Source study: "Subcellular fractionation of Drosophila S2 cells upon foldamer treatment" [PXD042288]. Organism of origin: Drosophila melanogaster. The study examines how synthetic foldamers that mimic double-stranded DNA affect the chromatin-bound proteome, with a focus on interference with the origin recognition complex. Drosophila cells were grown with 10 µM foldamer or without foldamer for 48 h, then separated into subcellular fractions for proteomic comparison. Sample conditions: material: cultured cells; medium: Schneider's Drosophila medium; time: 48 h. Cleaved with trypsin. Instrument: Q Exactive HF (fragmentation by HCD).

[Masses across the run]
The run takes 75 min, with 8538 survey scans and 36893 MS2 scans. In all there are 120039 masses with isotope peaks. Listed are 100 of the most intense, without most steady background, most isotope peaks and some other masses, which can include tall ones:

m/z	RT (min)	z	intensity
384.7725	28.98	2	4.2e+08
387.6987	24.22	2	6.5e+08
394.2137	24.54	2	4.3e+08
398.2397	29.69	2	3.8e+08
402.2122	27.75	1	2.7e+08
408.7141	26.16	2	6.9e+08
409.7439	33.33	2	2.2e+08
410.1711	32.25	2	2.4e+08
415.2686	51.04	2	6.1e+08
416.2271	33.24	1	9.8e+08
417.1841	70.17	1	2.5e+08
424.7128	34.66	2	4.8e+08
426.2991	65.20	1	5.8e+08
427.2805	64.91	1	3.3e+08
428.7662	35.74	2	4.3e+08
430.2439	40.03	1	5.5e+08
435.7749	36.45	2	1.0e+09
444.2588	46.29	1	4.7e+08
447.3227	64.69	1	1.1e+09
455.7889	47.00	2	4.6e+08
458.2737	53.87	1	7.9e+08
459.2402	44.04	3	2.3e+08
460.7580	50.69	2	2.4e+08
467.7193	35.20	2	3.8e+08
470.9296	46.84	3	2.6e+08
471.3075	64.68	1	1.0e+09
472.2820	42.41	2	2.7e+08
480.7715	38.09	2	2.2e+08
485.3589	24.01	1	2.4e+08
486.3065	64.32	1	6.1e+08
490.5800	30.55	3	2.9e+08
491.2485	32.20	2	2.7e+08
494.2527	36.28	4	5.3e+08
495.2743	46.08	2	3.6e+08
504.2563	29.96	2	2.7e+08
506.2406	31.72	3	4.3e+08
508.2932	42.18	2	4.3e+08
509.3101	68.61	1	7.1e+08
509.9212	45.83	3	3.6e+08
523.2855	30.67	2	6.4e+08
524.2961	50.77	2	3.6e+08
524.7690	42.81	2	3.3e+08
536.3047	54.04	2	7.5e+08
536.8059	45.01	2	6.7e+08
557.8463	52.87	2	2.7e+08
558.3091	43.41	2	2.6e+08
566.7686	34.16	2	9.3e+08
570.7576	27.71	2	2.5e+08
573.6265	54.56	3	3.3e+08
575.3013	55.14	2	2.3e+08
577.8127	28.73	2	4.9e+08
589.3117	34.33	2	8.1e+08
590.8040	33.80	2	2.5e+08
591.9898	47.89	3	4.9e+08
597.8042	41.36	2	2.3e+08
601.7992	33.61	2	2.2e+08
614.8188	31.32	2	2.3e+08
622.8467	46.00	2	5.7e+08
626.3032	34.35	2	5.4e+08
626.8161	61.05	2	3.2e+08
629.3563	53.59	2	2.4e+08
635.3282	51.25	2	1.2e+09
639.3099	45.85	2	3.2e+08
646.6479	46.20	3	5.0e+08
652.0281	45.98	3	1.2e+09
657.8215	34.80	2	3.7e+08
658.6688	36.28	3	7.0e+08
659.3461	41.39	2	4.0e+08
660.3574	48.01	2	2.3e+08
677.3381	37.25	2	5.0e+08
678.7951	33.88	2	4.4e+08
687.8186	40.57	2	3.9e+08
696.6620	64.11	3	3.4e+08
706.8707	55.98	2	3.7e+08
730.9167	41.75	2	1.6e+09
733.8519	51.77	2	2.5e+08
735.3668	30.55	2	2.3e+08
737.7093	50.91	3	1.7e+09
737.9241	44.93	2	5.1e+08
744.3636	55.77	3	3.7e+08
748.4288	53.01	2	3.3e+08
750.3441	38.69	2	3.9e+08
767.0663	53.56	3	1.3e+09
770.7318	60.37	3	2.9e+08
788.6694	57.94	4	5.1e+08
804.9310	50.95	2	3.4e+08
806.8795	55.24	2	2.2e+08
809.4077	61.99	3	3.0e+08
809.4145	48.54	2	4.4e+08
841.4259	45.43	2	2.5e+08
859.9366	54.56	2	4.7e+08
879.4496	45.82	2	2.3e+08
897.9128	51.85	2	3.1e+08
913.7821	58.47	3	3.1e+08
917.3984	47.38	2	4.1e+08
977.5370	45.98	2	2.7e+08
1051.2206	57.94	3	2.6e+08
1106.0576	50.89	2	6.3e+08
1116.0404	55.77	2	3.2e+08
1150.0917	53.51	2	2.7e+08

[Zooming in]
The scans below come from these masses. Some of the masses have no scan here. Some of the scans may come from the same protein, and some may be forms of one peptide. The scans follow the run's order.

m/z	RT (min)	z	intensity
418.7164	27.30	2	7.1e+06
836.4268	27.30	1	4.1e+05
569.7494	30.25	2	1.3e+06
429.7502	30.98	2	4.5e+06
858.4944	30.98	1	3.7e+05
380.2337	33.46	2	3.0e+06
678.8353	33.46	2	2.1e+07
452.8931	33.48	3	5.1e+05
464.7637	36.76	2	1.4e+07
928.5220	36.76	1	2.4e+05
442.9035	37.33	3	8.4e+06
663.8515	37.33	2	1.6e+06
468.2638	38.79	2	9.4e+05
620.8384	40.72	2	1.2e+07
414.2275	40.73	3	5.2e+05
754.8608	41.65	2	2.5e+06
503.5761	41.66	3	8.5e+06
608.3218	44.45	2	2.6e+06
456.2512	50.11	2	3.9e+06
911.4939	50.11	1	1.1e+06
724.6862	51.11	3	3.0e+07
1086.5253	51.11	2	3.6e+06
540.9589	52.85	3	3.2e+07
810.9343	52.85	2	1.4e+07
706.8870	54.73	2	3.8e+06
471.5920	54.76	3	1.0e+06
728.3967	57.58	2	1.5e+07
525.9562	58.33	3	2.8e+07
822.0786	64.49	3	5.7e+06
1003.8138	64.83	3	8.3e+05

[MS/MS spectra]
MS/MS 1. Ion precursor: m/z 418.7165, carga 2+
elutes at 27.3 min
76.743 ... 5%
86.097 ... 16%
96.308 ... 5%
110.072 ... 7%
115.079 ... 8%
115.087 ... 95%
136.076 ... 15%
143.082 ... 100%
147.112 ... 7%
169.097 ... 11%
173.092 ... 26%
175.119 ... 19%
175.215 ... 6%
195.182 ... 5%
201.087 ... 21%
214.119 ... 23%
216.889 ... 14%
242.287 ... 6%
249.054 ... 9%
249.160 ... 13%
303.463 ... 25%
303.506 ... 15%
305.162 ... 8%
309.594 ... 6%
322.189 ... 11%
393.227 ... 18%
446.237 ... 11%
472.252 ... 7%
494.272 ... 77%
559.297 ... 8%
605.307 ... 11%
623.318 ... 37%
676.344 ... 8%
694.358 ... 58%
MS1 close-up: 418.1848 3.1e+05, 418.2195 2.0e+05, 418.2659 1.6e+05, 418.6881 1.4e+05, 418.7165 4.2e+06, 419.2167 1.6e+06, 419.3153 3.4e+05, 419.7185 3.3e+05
Labelled peaks:
ion	m/z
b(2)	143.082
a(2)	115.087
y(4)	494.272
y(6)	694.358
y(5)	623.318
internal-TA	173.092
b(3)	214.119
internal-AE	201.087
y(1)	175.119
y(3)	393.227
y(5)-H2O	605.307
y(2)	322.189
y(2)-NH3	305.162
y(6)-H2O	676.344
Top candidate: AAAETAFR
Confidence: 0.99
Protein: 26S proteasome non-ATPase regulatory subunit 6 (Rpn7, Q9V3G7)

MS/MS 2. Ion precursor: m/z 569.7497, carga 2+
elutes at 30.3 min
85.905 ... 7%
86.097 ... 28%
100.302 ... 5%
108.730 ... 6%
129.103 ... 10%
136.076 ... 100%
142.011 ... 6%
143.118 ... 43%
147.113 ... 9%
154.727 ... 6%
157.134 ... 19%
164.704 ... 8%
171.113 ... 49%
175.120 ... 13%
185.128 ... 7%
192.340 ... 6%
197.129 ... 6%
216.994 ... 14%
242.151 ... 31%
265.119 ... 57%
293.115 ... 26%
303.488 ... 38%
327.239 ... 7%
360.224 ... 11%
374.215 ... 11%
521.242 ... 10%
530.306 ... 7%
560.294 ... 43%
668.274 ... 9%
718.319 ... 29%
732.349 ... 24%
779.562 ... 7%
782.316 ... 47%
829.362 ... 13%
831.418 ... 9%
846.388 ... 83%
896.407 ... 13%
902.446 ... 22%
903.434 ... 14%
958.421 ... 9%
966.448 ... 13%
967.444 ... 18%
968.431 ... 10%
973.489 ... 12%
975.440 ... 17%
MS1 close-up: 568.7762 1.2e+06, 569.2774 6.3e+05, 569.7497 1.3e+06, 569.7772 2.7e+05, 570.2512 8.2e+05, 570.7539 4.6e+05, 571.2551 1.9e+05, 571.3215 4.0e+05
Labelled peaks:
ion	m/z
immonium Y	136.076
y(7)	846.388
a(2)	265.119
y(4)	560.294
b(2)	293.115
y(6)	732.349
y(8)	975.440
y(1)	175.120
y(7)-NH3	829.362
y(3)	374.215
Top candidate: YENGDWAQR
Confidence: 0.99
Protein: Single-stranded DNA-binding protein, mitochondrial (mtSSB, P54622)

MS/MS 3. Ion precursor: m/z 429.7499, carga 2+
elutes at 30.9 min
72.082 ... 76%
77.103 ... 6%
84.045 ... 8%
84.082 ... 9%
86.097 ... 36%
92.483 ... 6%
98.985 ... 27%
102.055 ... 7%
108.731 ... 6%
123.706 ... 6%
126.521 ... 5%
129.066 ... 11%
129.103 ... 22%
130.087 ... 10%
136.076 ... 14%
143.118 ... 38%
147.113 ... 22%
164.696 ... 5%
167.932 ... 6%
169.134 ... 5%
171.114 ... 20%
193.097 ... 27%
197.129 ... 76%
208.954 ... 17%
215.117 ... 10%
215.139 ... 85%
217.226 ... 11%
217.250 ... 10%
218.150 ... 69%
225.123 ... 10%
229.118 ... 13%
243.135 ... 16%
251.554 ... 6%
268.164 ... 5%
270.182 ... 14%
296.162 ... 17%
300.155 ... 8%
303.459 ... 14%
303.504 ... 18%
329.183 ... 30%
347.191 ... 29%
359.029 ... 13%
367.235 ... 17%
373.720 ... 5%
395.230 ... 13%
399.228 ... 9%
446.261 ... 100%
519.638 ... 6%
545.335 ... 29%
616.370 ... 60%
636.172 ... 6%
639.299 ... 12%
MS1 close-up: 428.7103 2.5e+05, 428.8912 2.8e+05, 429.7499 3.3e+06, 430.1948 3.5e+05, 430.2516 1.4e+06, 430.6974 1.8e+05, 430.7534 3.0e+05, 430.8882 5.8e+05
Labelled peaks:
ion	m/z
y(4)	446.261
a(2)	215.139
immonium V	72.082
y(2)	218.150
y(6)	616.370
internal-AV-CO	143.118
immonium L/I	86.097
y(3)-H2O	329.183
y(3)	347.191
y(5)	545.335
y(1)-H2O	129.103
y(1)	147.113
internal-AV	171.114
b(3)-H2O	296.162
b(2)	243.135
internal-AVV	270.182
internal-VE	229.118
b(4)-H2O	395.230
y(4)-NH3^2	215.117
b(2)-H2O	225.123
y(1)-NH3	130.087
internal-AVVE	399.228
immonium K-NH3	84.082
immonium E-H2O	84.045
internal-VEA	300.155
a(1)	102.055
Top candidate: EIAVVEAK
Confidence: 0.99
Protein: Prefoldin subunit 4 (Pfdn4, Q8MRY9)

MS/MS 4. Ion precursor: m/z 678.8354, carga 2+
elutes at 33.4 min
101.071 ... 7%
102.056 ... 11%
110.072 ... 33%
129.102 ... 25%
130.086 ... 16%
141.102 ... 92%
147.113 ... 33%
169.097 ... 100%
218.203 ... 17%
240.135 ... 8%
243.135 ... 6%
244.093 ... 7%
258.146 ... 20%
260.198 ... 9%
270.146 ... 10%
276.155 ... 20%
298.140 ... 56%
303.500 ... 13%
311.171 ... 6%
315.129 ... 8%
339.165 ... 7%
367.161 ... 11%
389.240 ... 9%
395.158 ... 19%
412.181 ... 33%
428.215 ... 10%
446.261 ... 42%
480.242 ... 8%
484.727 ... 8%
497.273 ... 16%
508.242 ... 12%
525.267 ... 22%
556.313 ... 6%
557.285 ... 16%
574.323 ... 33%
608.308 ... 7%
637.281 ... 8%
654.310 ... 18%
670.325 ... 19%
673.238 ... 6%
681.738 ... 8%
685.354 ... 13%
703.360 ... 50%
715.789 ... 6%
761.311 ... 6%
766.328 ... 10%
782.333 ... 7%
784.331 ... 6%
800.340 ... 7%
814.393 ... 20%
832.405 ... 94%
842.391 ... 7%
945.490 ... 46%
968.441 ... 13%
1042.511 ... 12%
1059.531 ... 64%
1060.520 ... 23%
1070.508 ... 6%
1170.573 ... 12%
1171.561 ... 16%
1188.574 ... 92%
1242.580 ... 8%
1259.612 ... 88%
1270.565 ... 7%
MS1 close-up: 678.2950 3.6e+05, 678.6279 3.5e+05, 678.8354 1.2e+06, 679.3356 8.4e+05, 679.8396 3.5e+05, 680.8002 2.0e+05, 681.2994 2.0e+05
Labelled peaks:
ion	m/z
b(2)	169.097
y(7)	832.405
y(10)	1188.574
a(2)	141.102
y(11)	1259.612
y(9)	1059.531
b(3)	298.140
y(6)	703.360
y(8)	945.490
y(4)	446.261
b(4)	412.181
y(1)	147.113
y(5)	574.323
y(1)-H2O	129.102
b(5)	525.267
y(2)-H2O	258.146
y(7)-H2O	814.393
y(2)	276.155
b(4)-NH3	395.158
prec-NH3^2	670.325
b(6)	654.310
y(1)-NH3	130.086
a(5)	497.273
y(6)-H2O	685.354
b(9)	968.441
y(10)-H2O	1170.573
y(9)-NH3	1042.511
b(5)-NH3	508.242
immonium E	102.056
internal-AENL	428.215
b(7)-NH3	766.328
a(3)	270.146
y(3)	389.240
y(11)-NH3	1242.580
b(6)-NH3	637.281
internal-AEN	315.129
internal-EN	244.093
immonium Q	101.071
internal-LE	243.135
y(5)-H2O	556.313
Top candidate: PAENLEEQGLEK
Confidence: 0.99
Protein: 26S proteasome non-ATPase regulatory subunit 6 (Rpn7, Q9V3G7)

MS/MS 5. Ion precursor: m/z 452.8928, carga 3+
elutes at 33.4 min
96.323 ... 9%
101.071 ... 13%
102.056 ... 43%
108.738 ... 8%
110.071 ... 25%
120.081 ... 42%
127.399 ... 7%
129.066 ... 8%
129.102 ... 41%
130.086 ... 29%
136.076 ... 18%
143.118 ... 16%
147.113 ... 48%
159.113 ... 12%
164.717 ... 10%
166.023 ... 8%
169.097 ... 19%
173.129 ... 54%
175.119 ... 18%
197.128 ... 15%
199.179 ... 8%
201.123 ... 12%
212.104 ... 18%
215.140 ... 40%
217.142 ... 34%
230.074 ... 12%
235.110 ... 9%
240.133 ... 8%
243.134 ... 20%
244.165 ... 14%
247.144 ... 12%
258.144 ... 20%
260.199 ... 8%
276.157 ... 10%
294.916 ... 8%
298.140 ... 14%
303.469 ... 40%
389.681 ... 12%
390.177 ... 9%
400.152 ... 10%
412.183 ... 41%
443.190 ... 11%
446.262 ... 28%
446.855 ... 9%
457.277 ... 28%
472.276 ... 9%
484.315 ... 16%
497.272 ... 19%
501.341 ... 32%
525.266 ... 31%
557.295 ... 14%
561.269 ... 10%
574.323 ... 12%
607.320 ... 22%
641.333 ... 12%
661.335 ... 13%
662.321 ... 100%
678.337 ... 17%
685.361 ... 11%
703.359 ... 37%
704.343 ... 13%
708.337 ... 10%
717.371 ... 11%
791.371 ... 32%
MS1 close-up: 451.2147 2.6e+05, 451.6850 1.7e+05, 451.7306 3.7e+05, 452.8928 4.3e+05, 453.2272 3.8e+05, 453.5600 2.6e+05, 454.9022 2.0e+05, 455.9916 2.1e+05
Same neutral mass as scan 4, in a different charge state and at about the same time. The peaks in common include scan 4's b(3), b(4), b(5), y(1), y(2), y(4), y(5) and y(6).
Labelled peaks:
ion	m/z
y(1)	147.113
immonium E	102.056
y(1)-H2O	129.102
b(4)	412.183
y(6)	703.359
b(5)	525.266
y(1)-NH3	130.086
y(4)	446.262
y(2)-H2O	258.144
a(5)	497.272
b(2)	169.097
b(3)	298.140
y(5)-NH3	557.295
immonium Q	101.071
y(5)	574.323
y(6)-H2O	685.361
y(2)	276.157
Top candidate: PAENLEEQGLEK
Confidence: 0.99
Protein: 26S proteasome non-ATPase regulatory subunit 6 (Rpn7, Q9V3G7)

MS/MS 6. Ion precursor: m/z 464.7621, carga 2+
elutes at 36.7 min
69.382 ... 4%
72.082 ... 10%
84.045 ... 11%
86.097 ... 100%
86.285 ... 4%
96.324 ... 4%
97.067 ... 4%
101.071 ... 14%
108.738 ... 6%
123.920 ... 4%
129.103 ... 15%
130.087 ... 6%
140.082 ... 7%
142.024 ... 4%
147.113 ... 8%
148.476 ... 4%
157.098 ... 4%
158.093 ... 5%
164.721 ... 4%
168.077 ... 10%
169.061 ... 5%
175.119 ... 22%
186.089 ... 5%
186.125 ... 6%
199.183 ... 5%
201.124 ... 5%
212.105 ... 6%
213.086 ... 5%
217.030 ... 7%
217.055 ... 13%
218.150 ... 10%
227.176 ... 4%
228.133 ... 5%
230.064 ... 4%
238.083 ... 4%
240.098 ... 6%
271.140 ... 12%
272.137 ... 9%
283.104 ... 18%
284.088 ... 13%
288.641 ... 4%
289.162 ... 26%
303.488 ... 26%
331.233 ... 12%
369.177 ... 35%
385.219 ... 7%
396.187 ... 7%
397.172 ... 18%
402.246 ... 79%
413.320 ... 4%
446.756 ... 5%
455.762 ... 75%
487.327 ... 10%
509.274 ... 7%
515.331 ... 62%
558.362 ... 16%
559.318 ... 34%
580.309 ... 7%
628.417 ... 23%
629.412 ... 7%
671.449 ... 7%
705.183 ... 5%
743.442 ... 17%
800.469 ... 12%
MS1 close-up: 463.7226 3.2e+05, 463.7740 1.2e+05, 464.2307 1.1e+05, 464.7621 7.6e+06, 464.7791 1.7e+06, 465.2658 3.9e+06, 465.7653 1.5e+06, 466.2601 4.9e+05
Labelled peaks:
ion	m/z
immonium L/I	86.097
y(3)	402.246
prec-H2O^2	455.762
y(4)	515.331
y(2)	289.162
y(5)	628.417
y(1)	175.119
b(3)-H2O	283.104
b(4)-NH3	397.172
y(6)	743.442
a(1)	101.071
b(3)-NH3	284.088
y(7)	800.469
immonium Q-NH3	84.045
b(2)-H2O	168.077
y(2)-NH3	272.137
b(5)-H2O	509.274
b(4)-H2O	396.187
y(3)-NH3	385.219
a(2)	158.093
b(2)-NH3	169.061
b(2)	186.089
internal-LN	228.133
internal-LL-CO	199.183
internal-LL	227.176
Top candidate: QGDLLLNR
Confidence: 0.90
Protein: 26S proteasome non-ATPase regulatory subunit 6 (Rpn7, Q9V3G7)
Probable co-eluting peptide: QELAGVLAK [z=2] - y(1) 147.113, y(2) 218.150, y(3) 331.233, y(5) 487.327, y(6) 558.362, y(7) 671.449

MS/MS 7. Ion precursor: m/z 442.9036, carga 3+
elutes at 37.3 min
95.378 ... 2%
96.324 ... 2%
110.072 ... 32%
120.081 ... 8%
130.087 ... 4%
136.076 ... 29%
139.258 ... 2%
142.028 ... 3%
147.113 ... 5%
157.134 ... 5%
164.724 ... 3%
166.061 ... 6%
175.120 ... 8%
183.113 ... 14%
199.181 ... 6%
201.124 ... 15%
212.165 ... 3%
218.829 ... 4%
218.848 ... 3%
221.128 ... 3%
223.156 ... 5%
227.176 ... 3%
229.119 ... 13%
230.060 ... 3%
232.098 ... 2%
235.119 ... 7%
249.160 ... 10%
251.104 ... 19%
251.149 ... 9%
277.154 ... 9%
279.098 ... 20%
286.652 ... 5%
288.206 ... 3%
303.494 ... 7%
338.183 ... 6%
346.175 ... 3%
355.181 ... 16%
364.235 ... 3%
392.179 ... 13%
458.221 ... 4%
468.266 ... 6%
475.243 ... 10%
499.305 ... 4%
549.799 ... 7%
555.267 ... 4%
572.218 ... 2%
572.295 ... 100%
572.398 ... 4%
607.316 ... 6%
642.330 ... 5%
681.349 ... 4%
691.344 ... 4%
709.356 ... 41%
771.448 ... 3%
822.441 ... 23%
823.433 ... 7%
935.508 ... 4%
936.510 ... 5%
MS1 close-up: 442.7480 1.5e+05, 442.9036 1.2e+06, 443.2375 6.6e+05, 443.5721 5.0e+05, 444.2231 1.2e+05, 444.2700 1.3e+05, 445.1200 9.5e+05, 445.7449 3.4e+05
Labelled peaks:
ion	m/z
y(4)	572.295
y(5)	709.356
immonium H	110.072
immonium Y	136.076
y(6)	822.441
internal-DY	279.098
internal-DY-CO	251.104
y(5)^2	355.181
a(2)	201.124
b(2)	229.119
b(3)	392.179
y(3)	475.243
internal-YL-CO	249.160
internal-YL	277.154
internal-IH	251.149
y(1)	175.120
y(8)^2	549.799
internal-HP	235.119
y(9)^2	607.316
y(2)	338.183
internal-LI-CO	199.181
y(7)^2	468.266
internal-IH-CO	223.156
y(4)^2	286.652
y(4)-NH3	555.267
internal-LI	227.176
internal-LIH	364.235
Top candidate: LDYLIHPHYR
Confidence: 0.99
Protein: 26S proteasome non-ATPase regulatory subunit 6 (Rpn7, Q9V3G7)

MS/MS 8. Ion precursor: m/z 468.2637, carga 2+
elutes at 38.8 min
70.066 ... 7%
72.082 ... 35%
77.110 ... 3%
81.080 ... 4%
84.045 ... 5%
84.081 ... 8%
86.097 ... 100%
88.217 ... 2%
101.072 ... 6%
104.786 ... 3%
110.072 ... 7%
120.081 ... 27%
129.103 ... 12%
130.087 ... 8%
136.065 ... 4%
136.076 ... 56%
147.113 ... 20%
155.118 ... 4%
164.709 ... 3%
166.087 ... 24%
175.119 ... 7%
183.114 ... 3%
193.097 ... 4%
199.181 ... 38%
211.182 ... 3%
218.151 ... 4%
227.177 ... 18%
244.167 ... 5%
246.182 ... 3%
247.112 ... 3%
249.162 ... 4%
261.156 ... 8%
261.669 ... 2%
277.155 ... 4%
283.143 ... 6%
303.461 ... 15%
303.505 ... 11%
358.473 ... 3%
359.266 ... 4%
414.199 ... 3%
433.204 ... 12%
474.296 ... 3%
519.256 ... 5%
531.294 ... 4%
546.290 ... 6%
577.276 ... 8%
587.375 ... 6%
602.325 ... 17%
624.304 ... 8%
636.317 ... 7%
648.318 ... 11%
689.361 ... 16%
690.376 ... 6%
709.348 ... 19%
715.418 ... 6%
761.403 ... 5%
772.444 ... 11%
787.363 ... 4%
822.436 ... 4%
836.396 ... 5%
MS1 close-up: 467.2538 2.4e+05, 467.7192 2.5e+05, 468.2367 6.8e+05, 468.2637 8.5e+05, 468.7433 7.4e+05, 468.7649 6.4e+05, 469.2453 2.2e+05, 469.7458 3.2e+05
Labelled peaks:
ion	m/z
immonium L/I	86.097
immonium Y	136.076
a(2)	199.181
y(1)	147.113
y(6)	709.348
b(2)	227.177
y(4)	433.204
y(1)-H2O	129.103
y(1)-NH3	130.087
immonium K-NH3	84.081
y(2)	261.156
y(5)	546.290
y(7)	822.436
internal-LY-CO	249.162
internal-LY	277.155
Top candidate: ILYLGDNK
Confidence: 0.99
Protein: Nuclear RNA export factor 1 (sbr, Q9U1H9)

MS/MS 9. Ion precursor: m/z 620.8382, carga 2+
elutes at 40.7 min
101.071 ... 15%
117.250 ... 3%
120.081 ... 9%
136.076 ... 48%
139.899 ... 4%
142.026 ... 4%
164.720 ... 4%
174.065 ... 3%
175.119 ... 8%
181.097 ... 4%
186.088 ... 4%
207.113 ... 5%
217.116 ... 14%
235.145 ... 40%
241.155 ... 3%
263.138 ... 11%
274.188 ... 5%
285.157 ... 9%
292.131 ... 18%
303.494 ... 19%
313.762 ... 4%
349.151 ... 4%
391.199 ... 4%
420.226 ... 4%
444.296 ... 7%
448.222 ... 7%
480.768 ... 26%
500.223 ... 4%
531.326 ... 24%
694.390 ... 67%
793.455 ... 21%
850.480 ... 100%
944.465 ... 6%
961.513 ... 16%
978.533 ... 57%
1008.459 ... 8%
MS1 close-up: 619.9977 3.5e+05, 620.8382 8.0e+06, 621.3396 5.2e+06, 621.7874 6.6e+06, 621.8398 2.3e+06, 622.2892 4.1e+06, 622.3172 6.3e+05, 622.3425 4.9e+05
Labelled peaks:
ion	m/z
y(8)	850.480
y(6)	694.390
y(9)	978.533
immonium Y	136.076
a(2)	235.145
y(9)-H2O^2	480.768
y(5)	531.326
y(7)	793.455
internal-YQ	292.131
y(9)-NH3	961.513
immonium Q	101.071
b(2)	263.138
internal-QGV	285.157
y(1)	175.119
b(4)	448.222
y(4)	444.296
y(2)	274.188
internal-YQG	349.151
internal-QG	186.088
b(3)	391.199
a(4)	420.226
Top candidate: VYQGVYSVAVR
Confidence: 0.99
Protein: 26S proteasome non-ATPase regulatory subunit 6 (Rpn7, Q9V3G7)

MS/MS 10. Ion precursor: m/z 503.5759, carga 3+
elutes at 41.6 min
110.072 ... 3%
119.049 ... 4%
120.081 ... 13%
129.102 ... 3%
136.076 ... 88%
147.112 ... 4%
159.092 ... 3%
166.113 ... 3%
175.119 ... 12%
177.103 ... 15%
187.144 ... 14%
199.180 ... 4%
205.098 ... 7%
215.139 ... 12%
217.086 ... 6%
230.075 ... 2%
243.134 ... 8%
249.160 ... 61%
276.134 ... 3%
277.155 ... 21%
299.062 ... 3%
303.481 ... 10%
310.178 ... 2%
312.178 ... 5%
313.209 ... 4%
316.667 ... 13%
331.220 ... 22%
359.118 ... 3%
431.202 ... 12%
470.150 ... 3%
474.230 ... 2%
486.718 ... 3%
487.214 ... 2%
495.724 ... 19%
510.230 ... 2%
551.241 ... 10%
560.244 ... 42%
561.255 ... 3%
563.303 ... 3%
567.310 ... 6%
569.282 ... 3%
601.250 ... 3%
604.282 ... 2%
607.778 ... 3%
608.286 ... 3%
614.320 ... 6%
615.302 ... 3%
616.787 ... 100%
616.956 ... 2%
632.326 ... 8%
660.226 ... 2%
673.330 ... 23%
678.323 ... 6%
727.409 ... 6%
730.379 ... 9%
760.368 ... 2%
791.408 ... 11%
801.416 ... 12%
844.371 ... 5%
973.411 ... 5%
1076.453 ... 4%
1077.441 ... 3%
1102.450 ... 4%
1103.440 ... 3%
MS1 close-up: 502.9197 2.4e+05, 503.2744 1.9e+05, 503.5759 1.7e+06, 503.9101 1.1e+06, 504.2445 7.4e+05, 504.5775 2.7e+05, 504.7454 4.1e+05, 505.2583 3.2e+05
Labelled peaks:
ion	m/z
y(10)^2	616.787
immonium Y	136.076
a(2)	249.160
y(9)^2	560.244
y(11)^2	673.330
y(2)	331.220
b(2)	277.155
y(8)^2	495.724
y(4)^2	316.667
y(1)	175.119
internal-IE-CO	215.139
y(7)^2	431.202
y(9)-H2O^2	551.241
y(4)	632.326
internal-IE	243.134
y(4)-H2O	614.320
y(7)-NH3	844.371
y(8)-NH3	973.411
y(9)-NH3	1102.450
y(2)-H2O	313.209
y(4)-NH3	615.302
immonium W	159.092
y(10)-H2O^2 M+1	608.286
y(10)-H2O^2	607.778
internal-EGGD	359.118
y(8)-H2O^2	486.718
y(2)^2	166.113
internal-GGD	230.075
y(8)-NH3^2	487.214
Top candidate: YLIEEGGDWDRR
Confidence: 0.99
Protein: 26S proteasome non-ATPase regulatory subunit 6 (Rpn7, Q9V3G7)

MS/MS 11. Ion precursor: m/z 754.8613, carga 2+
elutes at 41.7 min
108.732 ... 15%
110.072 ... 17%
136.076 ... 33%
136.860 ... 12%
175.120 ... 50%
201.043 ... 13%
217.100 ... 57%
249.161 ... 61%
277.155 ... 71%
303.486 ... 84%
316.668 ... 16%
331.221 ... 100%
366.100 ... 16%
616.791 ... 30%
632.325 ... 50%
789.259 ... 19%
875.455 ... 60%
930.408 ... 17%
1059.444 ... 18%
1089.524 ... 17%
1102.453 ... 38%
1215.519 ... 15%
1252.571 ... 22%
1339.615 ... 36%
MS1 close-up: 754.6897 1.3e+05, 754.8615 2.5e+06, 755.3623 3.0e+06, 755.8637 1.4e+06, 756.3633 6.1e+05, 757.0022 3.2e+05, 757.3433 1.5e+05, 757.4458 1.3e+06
Same neutral mass as scan 10, at another charge and at about the same time. Shared peaks include that scan's b(2), y(1), y(2), y(4) and y(10)^2.
Labelled peaks:
ion	m/z
y(2)	331.221
b(2)	277.155
a(2)	249.161
y(1)	175.120
y(4)	632.325
y(9)-NH3	1102.453
immonium Y	136.076
y(10)^2	616.791
Top candidate: YLIEEGGDWDRR
Confidence: 0.90
Protein: 26S proteasome non-ATPase regulatory subunit 6 (Rpn7, Q9V3G7)

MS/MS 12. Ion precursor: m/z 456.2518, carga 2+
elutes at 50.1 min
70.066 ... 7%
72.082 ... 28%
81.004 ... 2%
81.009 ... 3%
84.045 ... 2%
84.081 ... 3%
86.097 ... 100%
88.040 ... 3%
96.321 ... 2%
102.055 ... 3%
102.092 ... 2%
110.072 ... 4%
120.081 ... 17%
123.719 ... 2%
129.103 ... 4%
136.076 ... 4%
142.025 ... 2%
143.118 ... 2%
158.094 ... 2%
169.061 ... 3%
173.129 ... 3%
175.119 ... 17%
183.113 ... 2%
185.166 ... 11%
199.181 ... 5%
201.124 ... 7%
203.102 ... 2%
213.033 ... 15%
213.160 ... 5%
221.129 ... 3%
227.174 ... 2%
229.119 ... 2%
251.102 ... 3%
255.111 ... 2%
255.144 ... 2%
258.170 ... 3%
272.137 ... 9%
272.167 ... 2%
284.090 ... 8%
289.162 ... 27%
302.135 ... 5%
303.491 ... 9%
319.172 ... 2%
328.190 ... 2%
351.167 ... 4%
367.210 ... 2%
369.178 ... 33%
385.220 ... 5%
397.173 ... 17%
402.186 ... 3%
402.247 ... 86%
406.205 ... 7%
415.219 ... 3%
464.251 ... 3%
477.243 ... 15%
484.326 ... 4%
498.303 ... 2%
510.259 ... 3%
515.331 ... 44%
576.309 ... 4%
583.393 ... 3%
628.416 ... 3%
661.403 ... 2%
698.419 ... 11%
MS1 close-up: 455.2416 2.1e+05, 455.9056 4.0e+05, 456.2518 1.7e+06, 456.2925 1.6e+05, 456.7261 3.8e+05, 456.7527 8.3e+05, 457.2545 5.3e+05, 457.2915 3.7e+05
Relative to scan 6, the neutral mass is about 17.02 Da lighter. The peaks in common include scan 6's y(1), y(2), y(3), y(4) and y(5).
Labelled peaks:
ion	m/z
immonium L/I	86.097
y(3)	402.247
y(4)	515.331
a(4)	369.178
y(2)	289.162
b(4)	397.173
y(1)	175.119
y(2)-NH3	272.137
b(3)	284.090
internal-DL-CO	201.124
y(3)-NH3	385.220
internal-LL-CO	199.181
b(2)	169.061
y(5)	628.416
y(4)^2	258.170
immonium D	88.040
b(5)	510.259
internal-LL	227.174
y(1)-NH3	158.094
a(1)	84.045
internal-DL	229.119
y(4)-NH3	498.303
Top candidate: [Gln->pyro-Glu]-QGDLLLNR
Confidence: 0.99
Protein: 26S proteasome non-ATPase regulatory subunit 6 (Rpn7, Q9V3G7)

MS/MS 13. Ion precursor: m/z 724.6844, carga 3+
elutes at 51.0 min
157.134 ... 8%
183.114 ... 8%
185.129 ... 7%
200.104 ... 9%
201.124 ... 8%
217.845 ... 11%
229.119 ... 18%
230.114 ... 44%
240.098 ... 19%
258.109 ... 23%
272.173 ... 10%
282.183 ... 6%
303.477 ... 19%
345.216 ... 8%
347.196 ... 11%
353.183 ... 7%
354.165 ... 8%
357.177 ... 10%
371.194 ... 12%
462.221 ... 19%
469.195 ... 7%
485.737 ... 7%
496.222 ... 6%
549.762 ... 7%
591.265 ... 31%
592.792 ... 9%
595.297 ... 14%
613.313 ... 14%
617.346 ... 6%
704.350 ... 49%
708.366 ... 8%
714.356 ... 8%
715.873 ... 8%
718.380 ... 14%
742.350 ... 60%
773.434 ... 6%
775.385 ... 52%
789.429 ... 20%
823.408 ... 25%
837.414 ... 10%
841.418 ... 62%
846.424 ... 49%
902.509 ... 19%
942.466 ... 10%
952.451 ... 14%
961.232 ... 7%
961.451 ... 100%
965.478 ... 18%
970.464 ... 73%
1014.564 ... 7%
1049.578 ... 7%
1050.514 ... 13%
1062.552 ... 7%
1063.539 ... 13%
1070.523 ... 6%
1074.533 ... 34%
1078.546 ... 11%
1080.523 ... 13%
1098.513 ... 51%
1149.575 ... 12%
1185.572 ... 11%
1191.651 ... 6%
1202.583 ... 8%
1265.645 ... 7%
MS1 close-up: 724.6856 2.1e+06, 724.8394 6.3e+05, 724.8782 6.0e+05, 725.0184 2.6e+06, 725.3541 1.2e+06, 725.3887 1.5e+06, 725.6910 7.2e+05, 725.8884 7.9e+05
Labelled peaks:
ion	m/z
y(9)	961.451
b(8)	970.464
b(7)	841.418
b(6)	742.350
y(7)	775.385
b(9)	1098.513
y(8)	846.424
y(6)	704.350
internal-EQ-CO	230.114
y(10)	1074.533
y(5)	591.265
b(7)-H2O	823.408
internal-EQ	258.109
y(4)	462.221
internal-EQ-H2O	240.098
internal-VE	229.119
b(8)-H2O	952.451
b(5)-H2O	595.297
b(5)	613.313
b(9)-H2O	1080.523
internal-EQL	371.194
y(3)	347.196
y(11)-NH3	1185.572
internal-VEQ	357.177
a(8)	942.466
y(11)-H2O^2	592.792
internal-VE-CO	201.124
y(11)	1202.583
a(6)	714.356
internal-AI-CO	157.134
b(9)^2	549.762
b(8)^2	485.737
internal-AI	185.129
internal-EQL-H2O	353.183
a(9)	1070.523
b(4)-H2O	496.222
Top candidate: ENNRVEVEQLDAAIEDAEK
Confidence: 0.99
Protein: 26S proteasome non-ATPase regulatory subunit 6 (Rpn7, Q9V3G7)

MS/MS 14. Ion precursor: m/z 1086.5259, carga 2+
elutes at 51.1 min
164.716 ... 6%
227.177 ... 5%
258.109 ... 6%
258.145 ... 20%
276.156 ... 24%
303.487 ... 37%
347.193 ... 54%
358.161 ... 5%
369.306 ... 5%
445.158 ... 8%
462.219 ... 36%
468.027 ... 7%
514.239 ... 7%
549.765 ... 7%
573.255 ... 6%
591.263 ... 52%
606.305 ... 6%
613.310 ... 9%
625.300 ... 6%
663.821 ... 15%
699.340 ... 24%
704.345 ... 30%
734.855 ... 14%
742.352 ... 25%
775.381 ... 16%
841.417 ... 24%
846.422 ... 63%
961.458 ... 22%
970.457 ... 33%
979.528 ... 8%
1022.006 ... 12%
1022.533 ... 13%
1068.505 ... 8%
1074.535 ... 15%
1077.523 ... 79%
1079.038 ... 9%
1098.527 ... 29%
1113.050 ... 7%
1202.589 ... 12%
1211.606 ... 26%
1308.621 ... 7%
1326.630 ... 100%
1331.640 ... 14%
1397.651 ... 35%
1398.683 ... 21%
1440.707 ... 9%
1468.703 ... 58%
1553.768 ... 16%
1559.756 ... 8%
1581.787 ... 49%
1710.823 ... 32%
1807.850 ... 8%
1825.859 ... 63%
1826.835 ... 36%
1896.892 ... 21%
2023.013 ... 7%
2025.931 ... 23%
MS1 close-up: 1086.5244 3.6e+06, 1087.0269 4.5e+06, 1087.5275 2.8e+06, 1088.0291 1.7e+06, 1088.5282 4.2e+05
The same neutral mass as scan 13, in a different charge state and at about the same time. The peaks in common include scan 13's y(4), y(5), y(6), y(7), y(8), y(9), y(10) and y(11).
Labelled peaks:
ion	m/z
b(11)	1326.630
prec-H2O^2	1077.523
b(16)	1825.859
y(8)	846.422
b(13)	1468.703
y(3)	347.193
y(5)	591.263
b(14)	1581.787
y(4)	462.219
b(12)	1397.651
b(8)	970.457
b(15)	1710.823
y(6)	704.345
b(9)	1098.527
b(10)	1211.606
b(6)	742.352
b(7)	841.417
b(12)^2	699.340
y(2)	276.156
b(18)	2025.931
y(9)	961.458
b(17)	1896.892
y(2)-H2O	258.145
y(7)	775.381
b(11)^2	663.821
y(10)	1074.535
y(12)	1331.640
b(13)^2	734.855
y(18)^2	1022.006
y(11)	1202.589
a(13)	1440.707
b(5)	613.310
internal-EDAE	445.158
b(16)-H2O	1807.850
y(14)	1559.756
b(11)-H2O	1308.621
b(9)^2	549.765
b(4)	514.239
y(5)-H2O	573.255
b(10)^2	606.305
internal-EQ	258.109
internal-EVE	358.161
Top candidate: ENNRVEVEQLDAAIEDAEK
Confidence: 0.99
Protein: 26S proteasome non-ATPase regulatory subunit 6 (Rpn7, Q9V3G7)

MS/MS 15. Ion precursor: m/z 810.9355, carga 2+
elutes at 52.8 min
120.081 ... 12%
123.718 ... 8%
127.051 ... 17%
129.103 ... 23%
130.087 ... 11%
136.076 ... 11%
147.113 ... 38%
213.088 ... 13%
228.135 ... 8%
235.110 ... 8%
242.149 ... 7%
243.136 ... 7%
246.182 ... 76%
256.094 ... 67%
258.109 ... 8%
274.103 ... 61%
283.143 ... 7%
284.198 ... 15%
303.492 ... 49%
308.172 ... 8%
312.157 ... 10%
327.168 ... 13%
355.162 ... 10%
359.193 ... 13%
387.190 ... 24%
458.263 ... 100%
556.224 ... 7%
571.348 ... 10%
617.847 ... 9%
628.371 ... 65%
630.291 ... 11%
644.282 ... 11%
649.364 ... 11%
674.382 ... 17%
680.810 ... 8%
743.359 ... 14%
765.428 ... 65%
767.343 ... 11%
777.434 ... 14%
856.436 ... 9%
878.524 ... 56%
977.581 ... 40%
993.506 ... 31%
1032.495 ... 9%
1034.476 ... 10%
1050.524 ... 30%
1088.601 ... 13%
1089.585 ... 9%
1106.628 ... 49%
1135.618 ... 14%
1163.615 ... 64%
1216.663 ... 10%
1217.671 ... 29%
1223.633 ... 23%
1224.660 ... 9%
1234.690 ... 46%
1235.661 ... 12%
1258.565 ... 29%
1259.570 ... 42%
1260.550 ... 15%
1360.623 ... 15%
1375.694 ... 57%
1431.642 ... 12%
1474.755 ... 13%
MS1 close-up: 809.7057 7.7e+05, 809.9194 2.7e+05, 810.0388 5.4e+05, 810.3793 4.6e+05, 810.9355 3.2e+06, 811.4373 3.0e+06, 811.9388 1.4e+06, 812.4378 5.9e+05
Labelled peaks:
ion	m/z
y(4)	458.263
y(2)	246.182
b(3)-H2O	256.094
y(6)	628.371
y(7)	765.428
b(11)	1163.615
b(3)	274.103
b(13)	1375.694
y(8)	878.524
y(10)	1106.628
y(11)	1234.690
y(9)	977.581
y(1)	147.113
b(9)	993.506
b(10)	1050.524
y(11)-NH3	1217.671
b(4)	387.190
y(1)-H2O	129.103
y(12)^2	674.382
b(2)-H2O	127.051
a(11)	1135.618
b(7)	743.359
b(14)	1474.755
y(10)-H2O	1088.601
a(4)	359.193
internal-PD	213.088
b(6)	644.282
y(1)-NH3	130.087
y(11)-H2O	1216.663
y(5)	571.348
internal-PDV	312.157
b(8)	856.436
y(11)^2	617.847
y(10)-NH3	1089.585
internal-LHG	308.172
internal-QE	258.109
internal-EI	243.136
internal-IQ	242.149
Top candidate: GSEIQEVLHGLPDVK
Confidence: 0.99
Protein: 26S proteasome non-ATPase regulatory subunit 6 (Rpn7, Q9V3G7)

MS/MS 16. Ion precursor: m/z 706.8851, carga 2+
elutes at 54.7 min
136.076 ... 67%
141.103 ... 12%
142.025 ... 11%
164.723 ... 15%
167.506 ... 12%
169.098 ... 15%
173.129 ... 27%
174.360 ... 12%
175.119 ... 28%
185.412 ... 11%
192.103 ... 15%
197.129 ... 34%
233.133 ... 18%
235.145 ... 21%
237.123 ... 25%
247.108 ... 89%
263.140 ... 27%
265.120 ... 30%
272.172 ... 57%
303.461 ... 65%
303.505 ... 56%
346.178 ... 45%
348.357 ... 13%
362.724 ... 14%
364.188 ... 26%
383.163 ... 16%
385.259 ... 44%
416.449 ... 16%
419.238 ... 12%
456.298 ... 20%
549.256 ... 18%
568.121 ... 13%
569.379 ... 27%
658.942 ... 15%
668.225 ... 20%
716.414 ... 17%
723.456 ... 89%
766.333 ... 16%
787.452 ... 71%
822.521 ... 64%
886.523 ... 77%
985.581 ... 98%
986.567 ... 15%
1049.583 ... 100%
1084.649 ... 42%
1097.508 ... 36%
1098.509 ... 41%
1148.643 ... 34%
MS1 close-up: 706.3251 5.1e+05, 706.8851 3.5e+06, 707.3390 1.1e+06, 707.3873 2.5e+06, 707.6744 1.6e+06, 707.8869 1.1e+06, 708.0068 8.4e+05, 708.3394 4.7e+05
Labelled peaks:
ion	m/z
y(9)	1049.583
y(9)-CH4SO	985.581
b(2)-H2O	247.108
y(7)-CH4SO	723.456
y(8)	886.523
y(7)	787.452
immonium Y	136.076
y(8)-CH4SO	822.521
y(2)	272.172
b(3)-H2O	346.178
y(3)	385.259
y(10)-CH4SO	1084.649
y(10)	1148.643
b(2)	265.120
y(1)	175.119
y(5)	569.379
internal-VY	263.140
b(3)	364.188
a(2)	237.123
internal-VY-CO	235.145
y(4)	456.298
y(6)	716.414
Top candidate: YTVYVAM[Oxidation]IALPR
Confidence: 0.99
Protein: 26S proteasome non-ATPase regulatory subunit 6 (Rpn7, Q9V3G7)

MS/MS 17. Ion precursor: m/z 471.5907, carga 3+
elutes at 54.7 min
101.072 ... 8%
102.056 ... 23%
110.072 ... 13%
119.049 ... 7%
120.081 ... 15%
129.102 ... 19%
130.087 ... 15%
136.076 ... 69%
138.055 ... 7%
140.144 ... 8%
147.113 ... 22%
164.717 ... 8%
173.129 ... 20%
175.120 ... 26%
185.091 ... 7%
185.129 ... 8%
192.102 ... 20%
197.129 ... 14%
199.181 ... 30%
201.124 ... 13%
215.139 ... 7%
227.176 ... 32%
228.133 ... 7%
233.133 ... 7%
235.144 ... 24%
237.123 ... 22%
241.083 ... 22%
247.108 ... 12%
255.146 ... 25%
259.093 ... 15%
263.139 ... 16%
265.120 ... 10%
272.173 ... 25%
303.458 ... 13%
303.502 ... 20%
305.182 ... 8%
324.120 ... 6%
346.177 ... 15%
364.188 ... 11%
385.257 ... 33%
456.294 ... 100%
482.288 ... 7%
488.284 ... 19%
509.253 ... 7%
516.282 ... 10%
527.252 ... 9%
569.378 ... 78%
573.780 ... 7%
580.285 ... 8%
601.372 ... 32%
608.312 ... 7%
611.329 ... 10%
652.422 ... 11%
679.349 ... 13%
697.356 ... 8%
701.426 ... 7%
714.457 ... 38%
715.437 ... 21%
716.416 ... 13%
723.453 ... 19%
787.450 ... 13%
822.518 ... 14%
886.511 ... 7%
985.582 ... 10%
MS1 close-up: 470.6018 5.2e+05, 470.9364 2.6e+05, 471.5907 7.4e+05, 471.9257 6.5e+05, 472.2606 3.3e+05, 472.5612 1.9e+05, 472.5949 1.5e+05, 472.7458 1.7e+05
Same neutral mass as scan 16, in a different charge state and at about the same time. Shared peaks include scan 16's y(1), y(2), y(3), y(4), y(5), y(6), y(7) and y(8).
Labelled peaks:
ion	m/z
y(4)	456.294
y(5)	569.378
immonium Y	136.076
y(3)	385.257
y(1)	175.120
y(2)-NH3	255.146
y(2)	272.173
internal-VY-CO	235.144
a(2)	237.123
internal-TV-CO	173.129
y(7)-CH4SO	723.453
internal-VY	263.139
b(3)-H2O	346.177
y(8)-CH4SO	822.518
b(6)-H2O	679.349
y(7)	787.450
internal-TV	201.124
y(6)	716.416
b(2)-H2O	247.108
b(3)	364.188
b(2)	265.120
y(9)-CH4SO	985.582
b(4)	527.252
b(6)	697.356
internal-IA	185.129
b(5)-H2O	608.312
y(8)	886.511
Top candidate: YTVYVAM[Oxidation]IALPR
Confidence: 0.99
Protein: 26S proteasome non-ATPase regulatory subunit 6 (Rpn7, Q9V3G7)

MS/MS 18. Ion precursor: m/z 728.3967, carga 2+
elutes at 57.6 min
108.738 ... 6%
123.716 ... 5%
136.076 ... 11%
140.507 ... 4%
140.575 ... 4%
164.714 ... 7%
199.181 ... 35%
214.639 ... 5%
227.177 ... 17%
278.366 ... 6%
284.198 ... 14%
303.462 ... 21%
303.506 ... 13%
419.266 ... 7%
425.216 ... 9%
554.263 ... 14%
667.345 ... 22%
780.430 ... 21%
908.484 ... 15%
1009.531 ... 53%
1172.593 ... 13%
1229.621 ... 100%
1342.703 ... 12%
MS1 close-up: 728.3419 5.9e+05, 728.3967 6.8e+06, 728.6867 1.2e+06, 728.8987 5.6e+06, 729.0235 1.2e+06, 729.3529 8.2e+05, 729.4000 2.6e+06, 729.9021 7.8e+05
Labelled peaks:
ion	m/z
y(10)	1229.621
y(8)	1009.531
a(2)	199.181
y(5)	667.345
y(6)	780.430
b(2)	227.177
y(7)	908.484
y(4)	554.263
b(3)	284.198
y(9)	1172.593
y(11)	1342.703
immonium Y	136.076
y(3)	425.216
Top candidate: ILGYTQLLESYR
Confidence: 0.99
Protein: 26S proteasome non-ATPase regulatory subunit 6 (Rpn7, Q9V3G7)

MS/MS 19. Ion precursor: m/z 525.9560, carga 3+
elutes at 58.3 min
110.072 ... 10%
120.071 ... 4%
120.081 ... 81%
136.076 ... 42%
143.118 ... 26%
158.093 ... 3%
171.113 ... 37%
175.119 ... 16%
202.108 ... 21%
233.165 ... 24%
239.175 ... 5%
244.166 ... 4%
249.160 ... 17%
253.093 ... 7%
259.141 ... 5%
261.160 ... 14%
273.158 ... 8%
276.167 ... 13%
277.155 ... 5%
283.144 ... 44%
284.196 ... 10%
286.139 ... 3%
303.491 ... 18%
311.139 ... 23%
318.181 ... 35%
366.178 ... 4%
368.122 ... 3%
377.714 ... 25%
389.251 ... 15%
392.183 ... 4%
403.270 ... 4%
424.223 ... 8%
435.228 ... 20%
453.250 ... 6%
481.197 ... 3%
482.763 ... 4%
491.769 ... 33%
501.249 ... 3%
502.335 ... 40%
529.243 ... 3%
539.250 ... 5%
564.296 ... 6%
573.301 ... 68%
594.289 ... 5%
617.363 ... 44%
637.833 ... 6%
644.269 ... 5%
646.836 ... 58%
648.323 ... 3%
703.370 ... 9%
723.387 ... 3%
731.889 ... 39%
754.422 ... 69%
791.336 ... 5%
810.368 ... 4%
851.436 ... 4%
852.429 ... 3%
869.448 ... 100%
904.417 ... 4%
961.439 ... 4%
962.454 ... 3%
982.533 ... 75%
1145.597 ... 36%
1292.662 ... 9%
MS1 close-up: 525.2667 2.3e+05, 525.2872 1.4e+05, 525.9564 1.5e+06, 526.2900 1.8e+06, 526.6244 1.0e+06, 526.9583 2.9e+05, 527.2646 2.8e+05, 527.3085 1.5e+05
Labelled peaks:
ion	m/z
y(7)	869.448
immonium F	120.081
y(8)	982.533
y(6)	754.422
y(9)^2	573.301
y(10)^2	646.836
internal-FY-CO	283.144
y(5)	617.363
immonium Y	136.076
y(4)	502.335
y(12)^2	731.889
b(2)	171.113
y(9)	1145.597
internal-GLF	318.181
y(8)^2	491.769
a(2)	143.118
y(6)^2	377.714
internal-LF-CO	233.165
internal-FY	311.139
y(7)^2	435.228
internal-YL-CO	249.160
y(1)	175.119
y(3)	389.251
internal-LF	261.160
y(2)	276.167
b(3)	284.196
immonium H	110.072
y(10)	1292.662
internal-LFY	424.223
internal-DH	253.093
y(9)-H2O^2	564.296
y(10)-H2O^2	637.833
internal-YL	277.155
y(2)-NH3	259.141
internal-FYLD	539.250
internal-YLD	392.183
y(8)-H2O^2	482.763
internal-LDH	366.178
y(7)-H2O	851.436
y(7)-NH3	852.429
internal-DHD	368.122
y(1)-NH3	158.093
internal-YLDH	529.243
Top candidate: LGLFYLDHDLITR
Confidence: 0.99
Protein: 26S proteasome non-ATPase regulatory subunit 6 (Rpn7, Q9V3G7)

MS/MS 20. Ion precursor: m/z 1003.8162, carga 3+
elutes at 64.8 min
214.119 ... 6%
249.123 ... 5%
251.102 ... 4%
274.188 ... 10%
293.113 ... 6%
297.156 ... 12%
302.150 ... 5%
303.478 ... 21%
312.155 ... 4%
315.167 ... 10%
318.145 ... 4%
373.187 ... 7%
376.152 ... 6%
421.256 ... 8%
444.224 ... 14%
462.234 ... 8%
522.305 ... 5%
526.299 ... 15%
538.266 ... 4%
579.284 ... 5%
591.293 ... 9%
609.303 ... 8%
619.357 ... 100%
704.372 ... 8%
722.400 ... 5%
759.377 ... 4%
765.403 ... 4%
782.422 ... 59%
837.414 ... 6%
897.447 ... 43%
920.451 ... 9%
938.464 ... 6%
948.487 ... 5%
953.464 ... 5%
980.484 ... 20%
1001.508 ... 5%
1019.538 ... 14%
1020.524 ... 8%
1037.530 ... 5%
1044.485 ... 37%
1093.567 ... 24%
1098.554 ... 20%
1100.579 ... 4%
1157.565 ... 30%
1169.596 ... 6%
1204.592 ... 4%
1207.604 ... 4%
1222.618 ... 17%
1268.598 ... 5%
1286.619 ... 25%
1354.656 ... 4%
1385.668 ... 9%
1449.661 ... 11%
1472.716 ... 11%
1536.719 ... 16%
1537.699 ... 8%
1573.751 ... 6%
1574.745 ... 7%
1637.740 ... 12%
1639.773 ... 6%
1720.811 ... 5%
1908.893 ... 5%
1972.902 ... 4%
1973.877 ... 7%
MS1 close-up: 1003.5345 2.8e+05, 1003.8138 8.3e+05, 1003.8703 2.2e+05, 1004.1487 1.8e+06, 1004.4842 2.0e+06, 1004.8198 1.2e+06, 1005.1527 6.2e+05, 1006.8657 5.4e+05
Labelled peaks:
ion	m/z
y(5)	619.357
y(6)	782.422
y(7)	897.447
y(8)	1044.485
y(9)	1157.565
y(10)	1286.619
y(9)-CH4SO	1093.567
y(8)-CH4SO	980.484
y(10)-CH4SO	1222.618
y(12)	1536.719
b(5)-H2O	444.224
y(13)	1637.740
b(4)-H2O	297.156
y(11)	1449.661
y(12)-CH4SO	1472.716
y(2)	274.188
b(4)	315.167
b(6)-H2O	591.293
b(9)-H2O	920.451
y(11)-CH4SO	1385.668
b(6)	609.303
y(3)	421.256
b(7)-H2O	704.372
b(5)	462.234
y(13)-CH4SO M+1	1574.745
b(3)	214.119
b(8)	837.414
y(13)-CH4SO	1573.751
b(9)	938.464
internal-LM[Oxidation]D	376.152
internal-YE	293.113
internal-TF	249.123
b(10)	1037.530
y(10)-H2O	1268.598
y(16)-CH4SO	1908.893
y(4)	522.305
y(9)^2	579.284
b(12)-H2O	1207.604
y(16)	1972.902
internal-SY	251.102
b(13)-H2O	1354.656
Top candidate: AAATFFLDTVSTFTSYELM[Oxidation]DYPTFVR
Confidence: 0.99
Protein: 26S proteasome non-ATPase regulatory subunit 6 (Rpn7, Q9V3G7)

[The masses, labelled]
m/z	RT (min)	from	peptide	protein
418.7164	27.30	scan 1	AAAETAFR	Rpn7
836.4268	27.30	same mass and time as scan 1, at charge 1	AAAETAFR	Rpn7
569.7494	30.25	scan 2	YENGDWAQR	mtSSB
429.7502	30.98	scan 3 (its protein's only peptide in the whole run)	EIAVVEAK	Pfdn4 (rests on one peptide)
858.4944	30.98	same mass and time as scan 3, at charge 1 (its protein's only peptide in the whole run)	EIAVVEAK	Pfdn4 (rests on one peptide)
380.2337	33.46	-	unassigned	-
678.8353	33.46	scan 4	PAENLEEQGLEK	Rpn7
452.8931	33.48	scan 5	PAENLEEQGLEK	Rpn7
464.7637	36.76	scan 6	QGDLLLNR	Rpn7
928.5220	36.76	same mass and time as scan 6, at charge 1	QGDLLLNR	Rpn7
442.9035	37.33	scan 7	LDYLIHPHYR	Rpn7
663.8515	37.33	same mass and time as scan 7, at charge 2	LDYLIHPHYR	Rpn7
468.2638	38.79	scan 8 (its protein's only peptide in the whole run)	ILYLGDNK	sbr (rests on one peptide)
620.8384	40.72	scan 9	VYQGVYSVAVR	Rpn7
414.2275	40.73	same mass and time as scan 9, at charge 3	VYQGVYSVAVR	Rpn7
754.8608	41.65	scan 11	YLIEEGGDWDRR	Rpn7
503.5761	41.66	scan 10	YLIEEGGDWDRR	Rpn7
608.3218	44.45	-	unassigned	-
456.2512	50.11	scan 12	[Gln->pyro-Glu]-QGDLLLNR	Rpn7
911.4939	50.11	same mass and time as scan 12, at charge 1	[Gln->pyro-Glu]-QGDLLLNR	Rpn7
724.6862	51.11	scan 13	ENNRVEVEQLDAAIEDAEK	Rpn7
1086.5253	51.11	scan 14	ENNRVEVEQLDAAIEDAEK	Rpn7
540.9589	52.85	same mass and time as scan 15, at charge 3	GSEIQEVLHGLPDVK	Rpn7
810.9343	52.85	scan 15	GSEIQEVLHGLPDVK	Rpn7
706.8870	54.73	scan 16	YTVYVAM[Oxidation]IALPR	Rpn7
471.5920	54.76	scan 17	YTVYVAM[Oxidation]IALPR	Rpn7
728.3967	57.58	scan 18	ILGYTQLLESYR	Rpn7
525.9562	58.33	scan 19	LGLFYLDHDLITR	Rpn7
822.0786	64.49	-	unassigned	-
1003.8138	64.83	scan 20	AAATFFLDTVSTFTSYELM[Oxidation]DYPTFVR	Rpn7

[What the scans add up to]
- Scans 1, 4, 5, 6, 7, 9, 10, 11, 12, 13, 14, 15, 16, 17, 18, 19 and 20: 12 peptides of 26S proteasome non-ATPase regulatory subunit 6 (Rpn7, Q9V3G7). These scans cover residues 2-13, 75-93, 118-125, 147-159, 166-177, 182-192, 196-233, 243-257, 284-293, 301-312 and 372-379 of its 389 residues.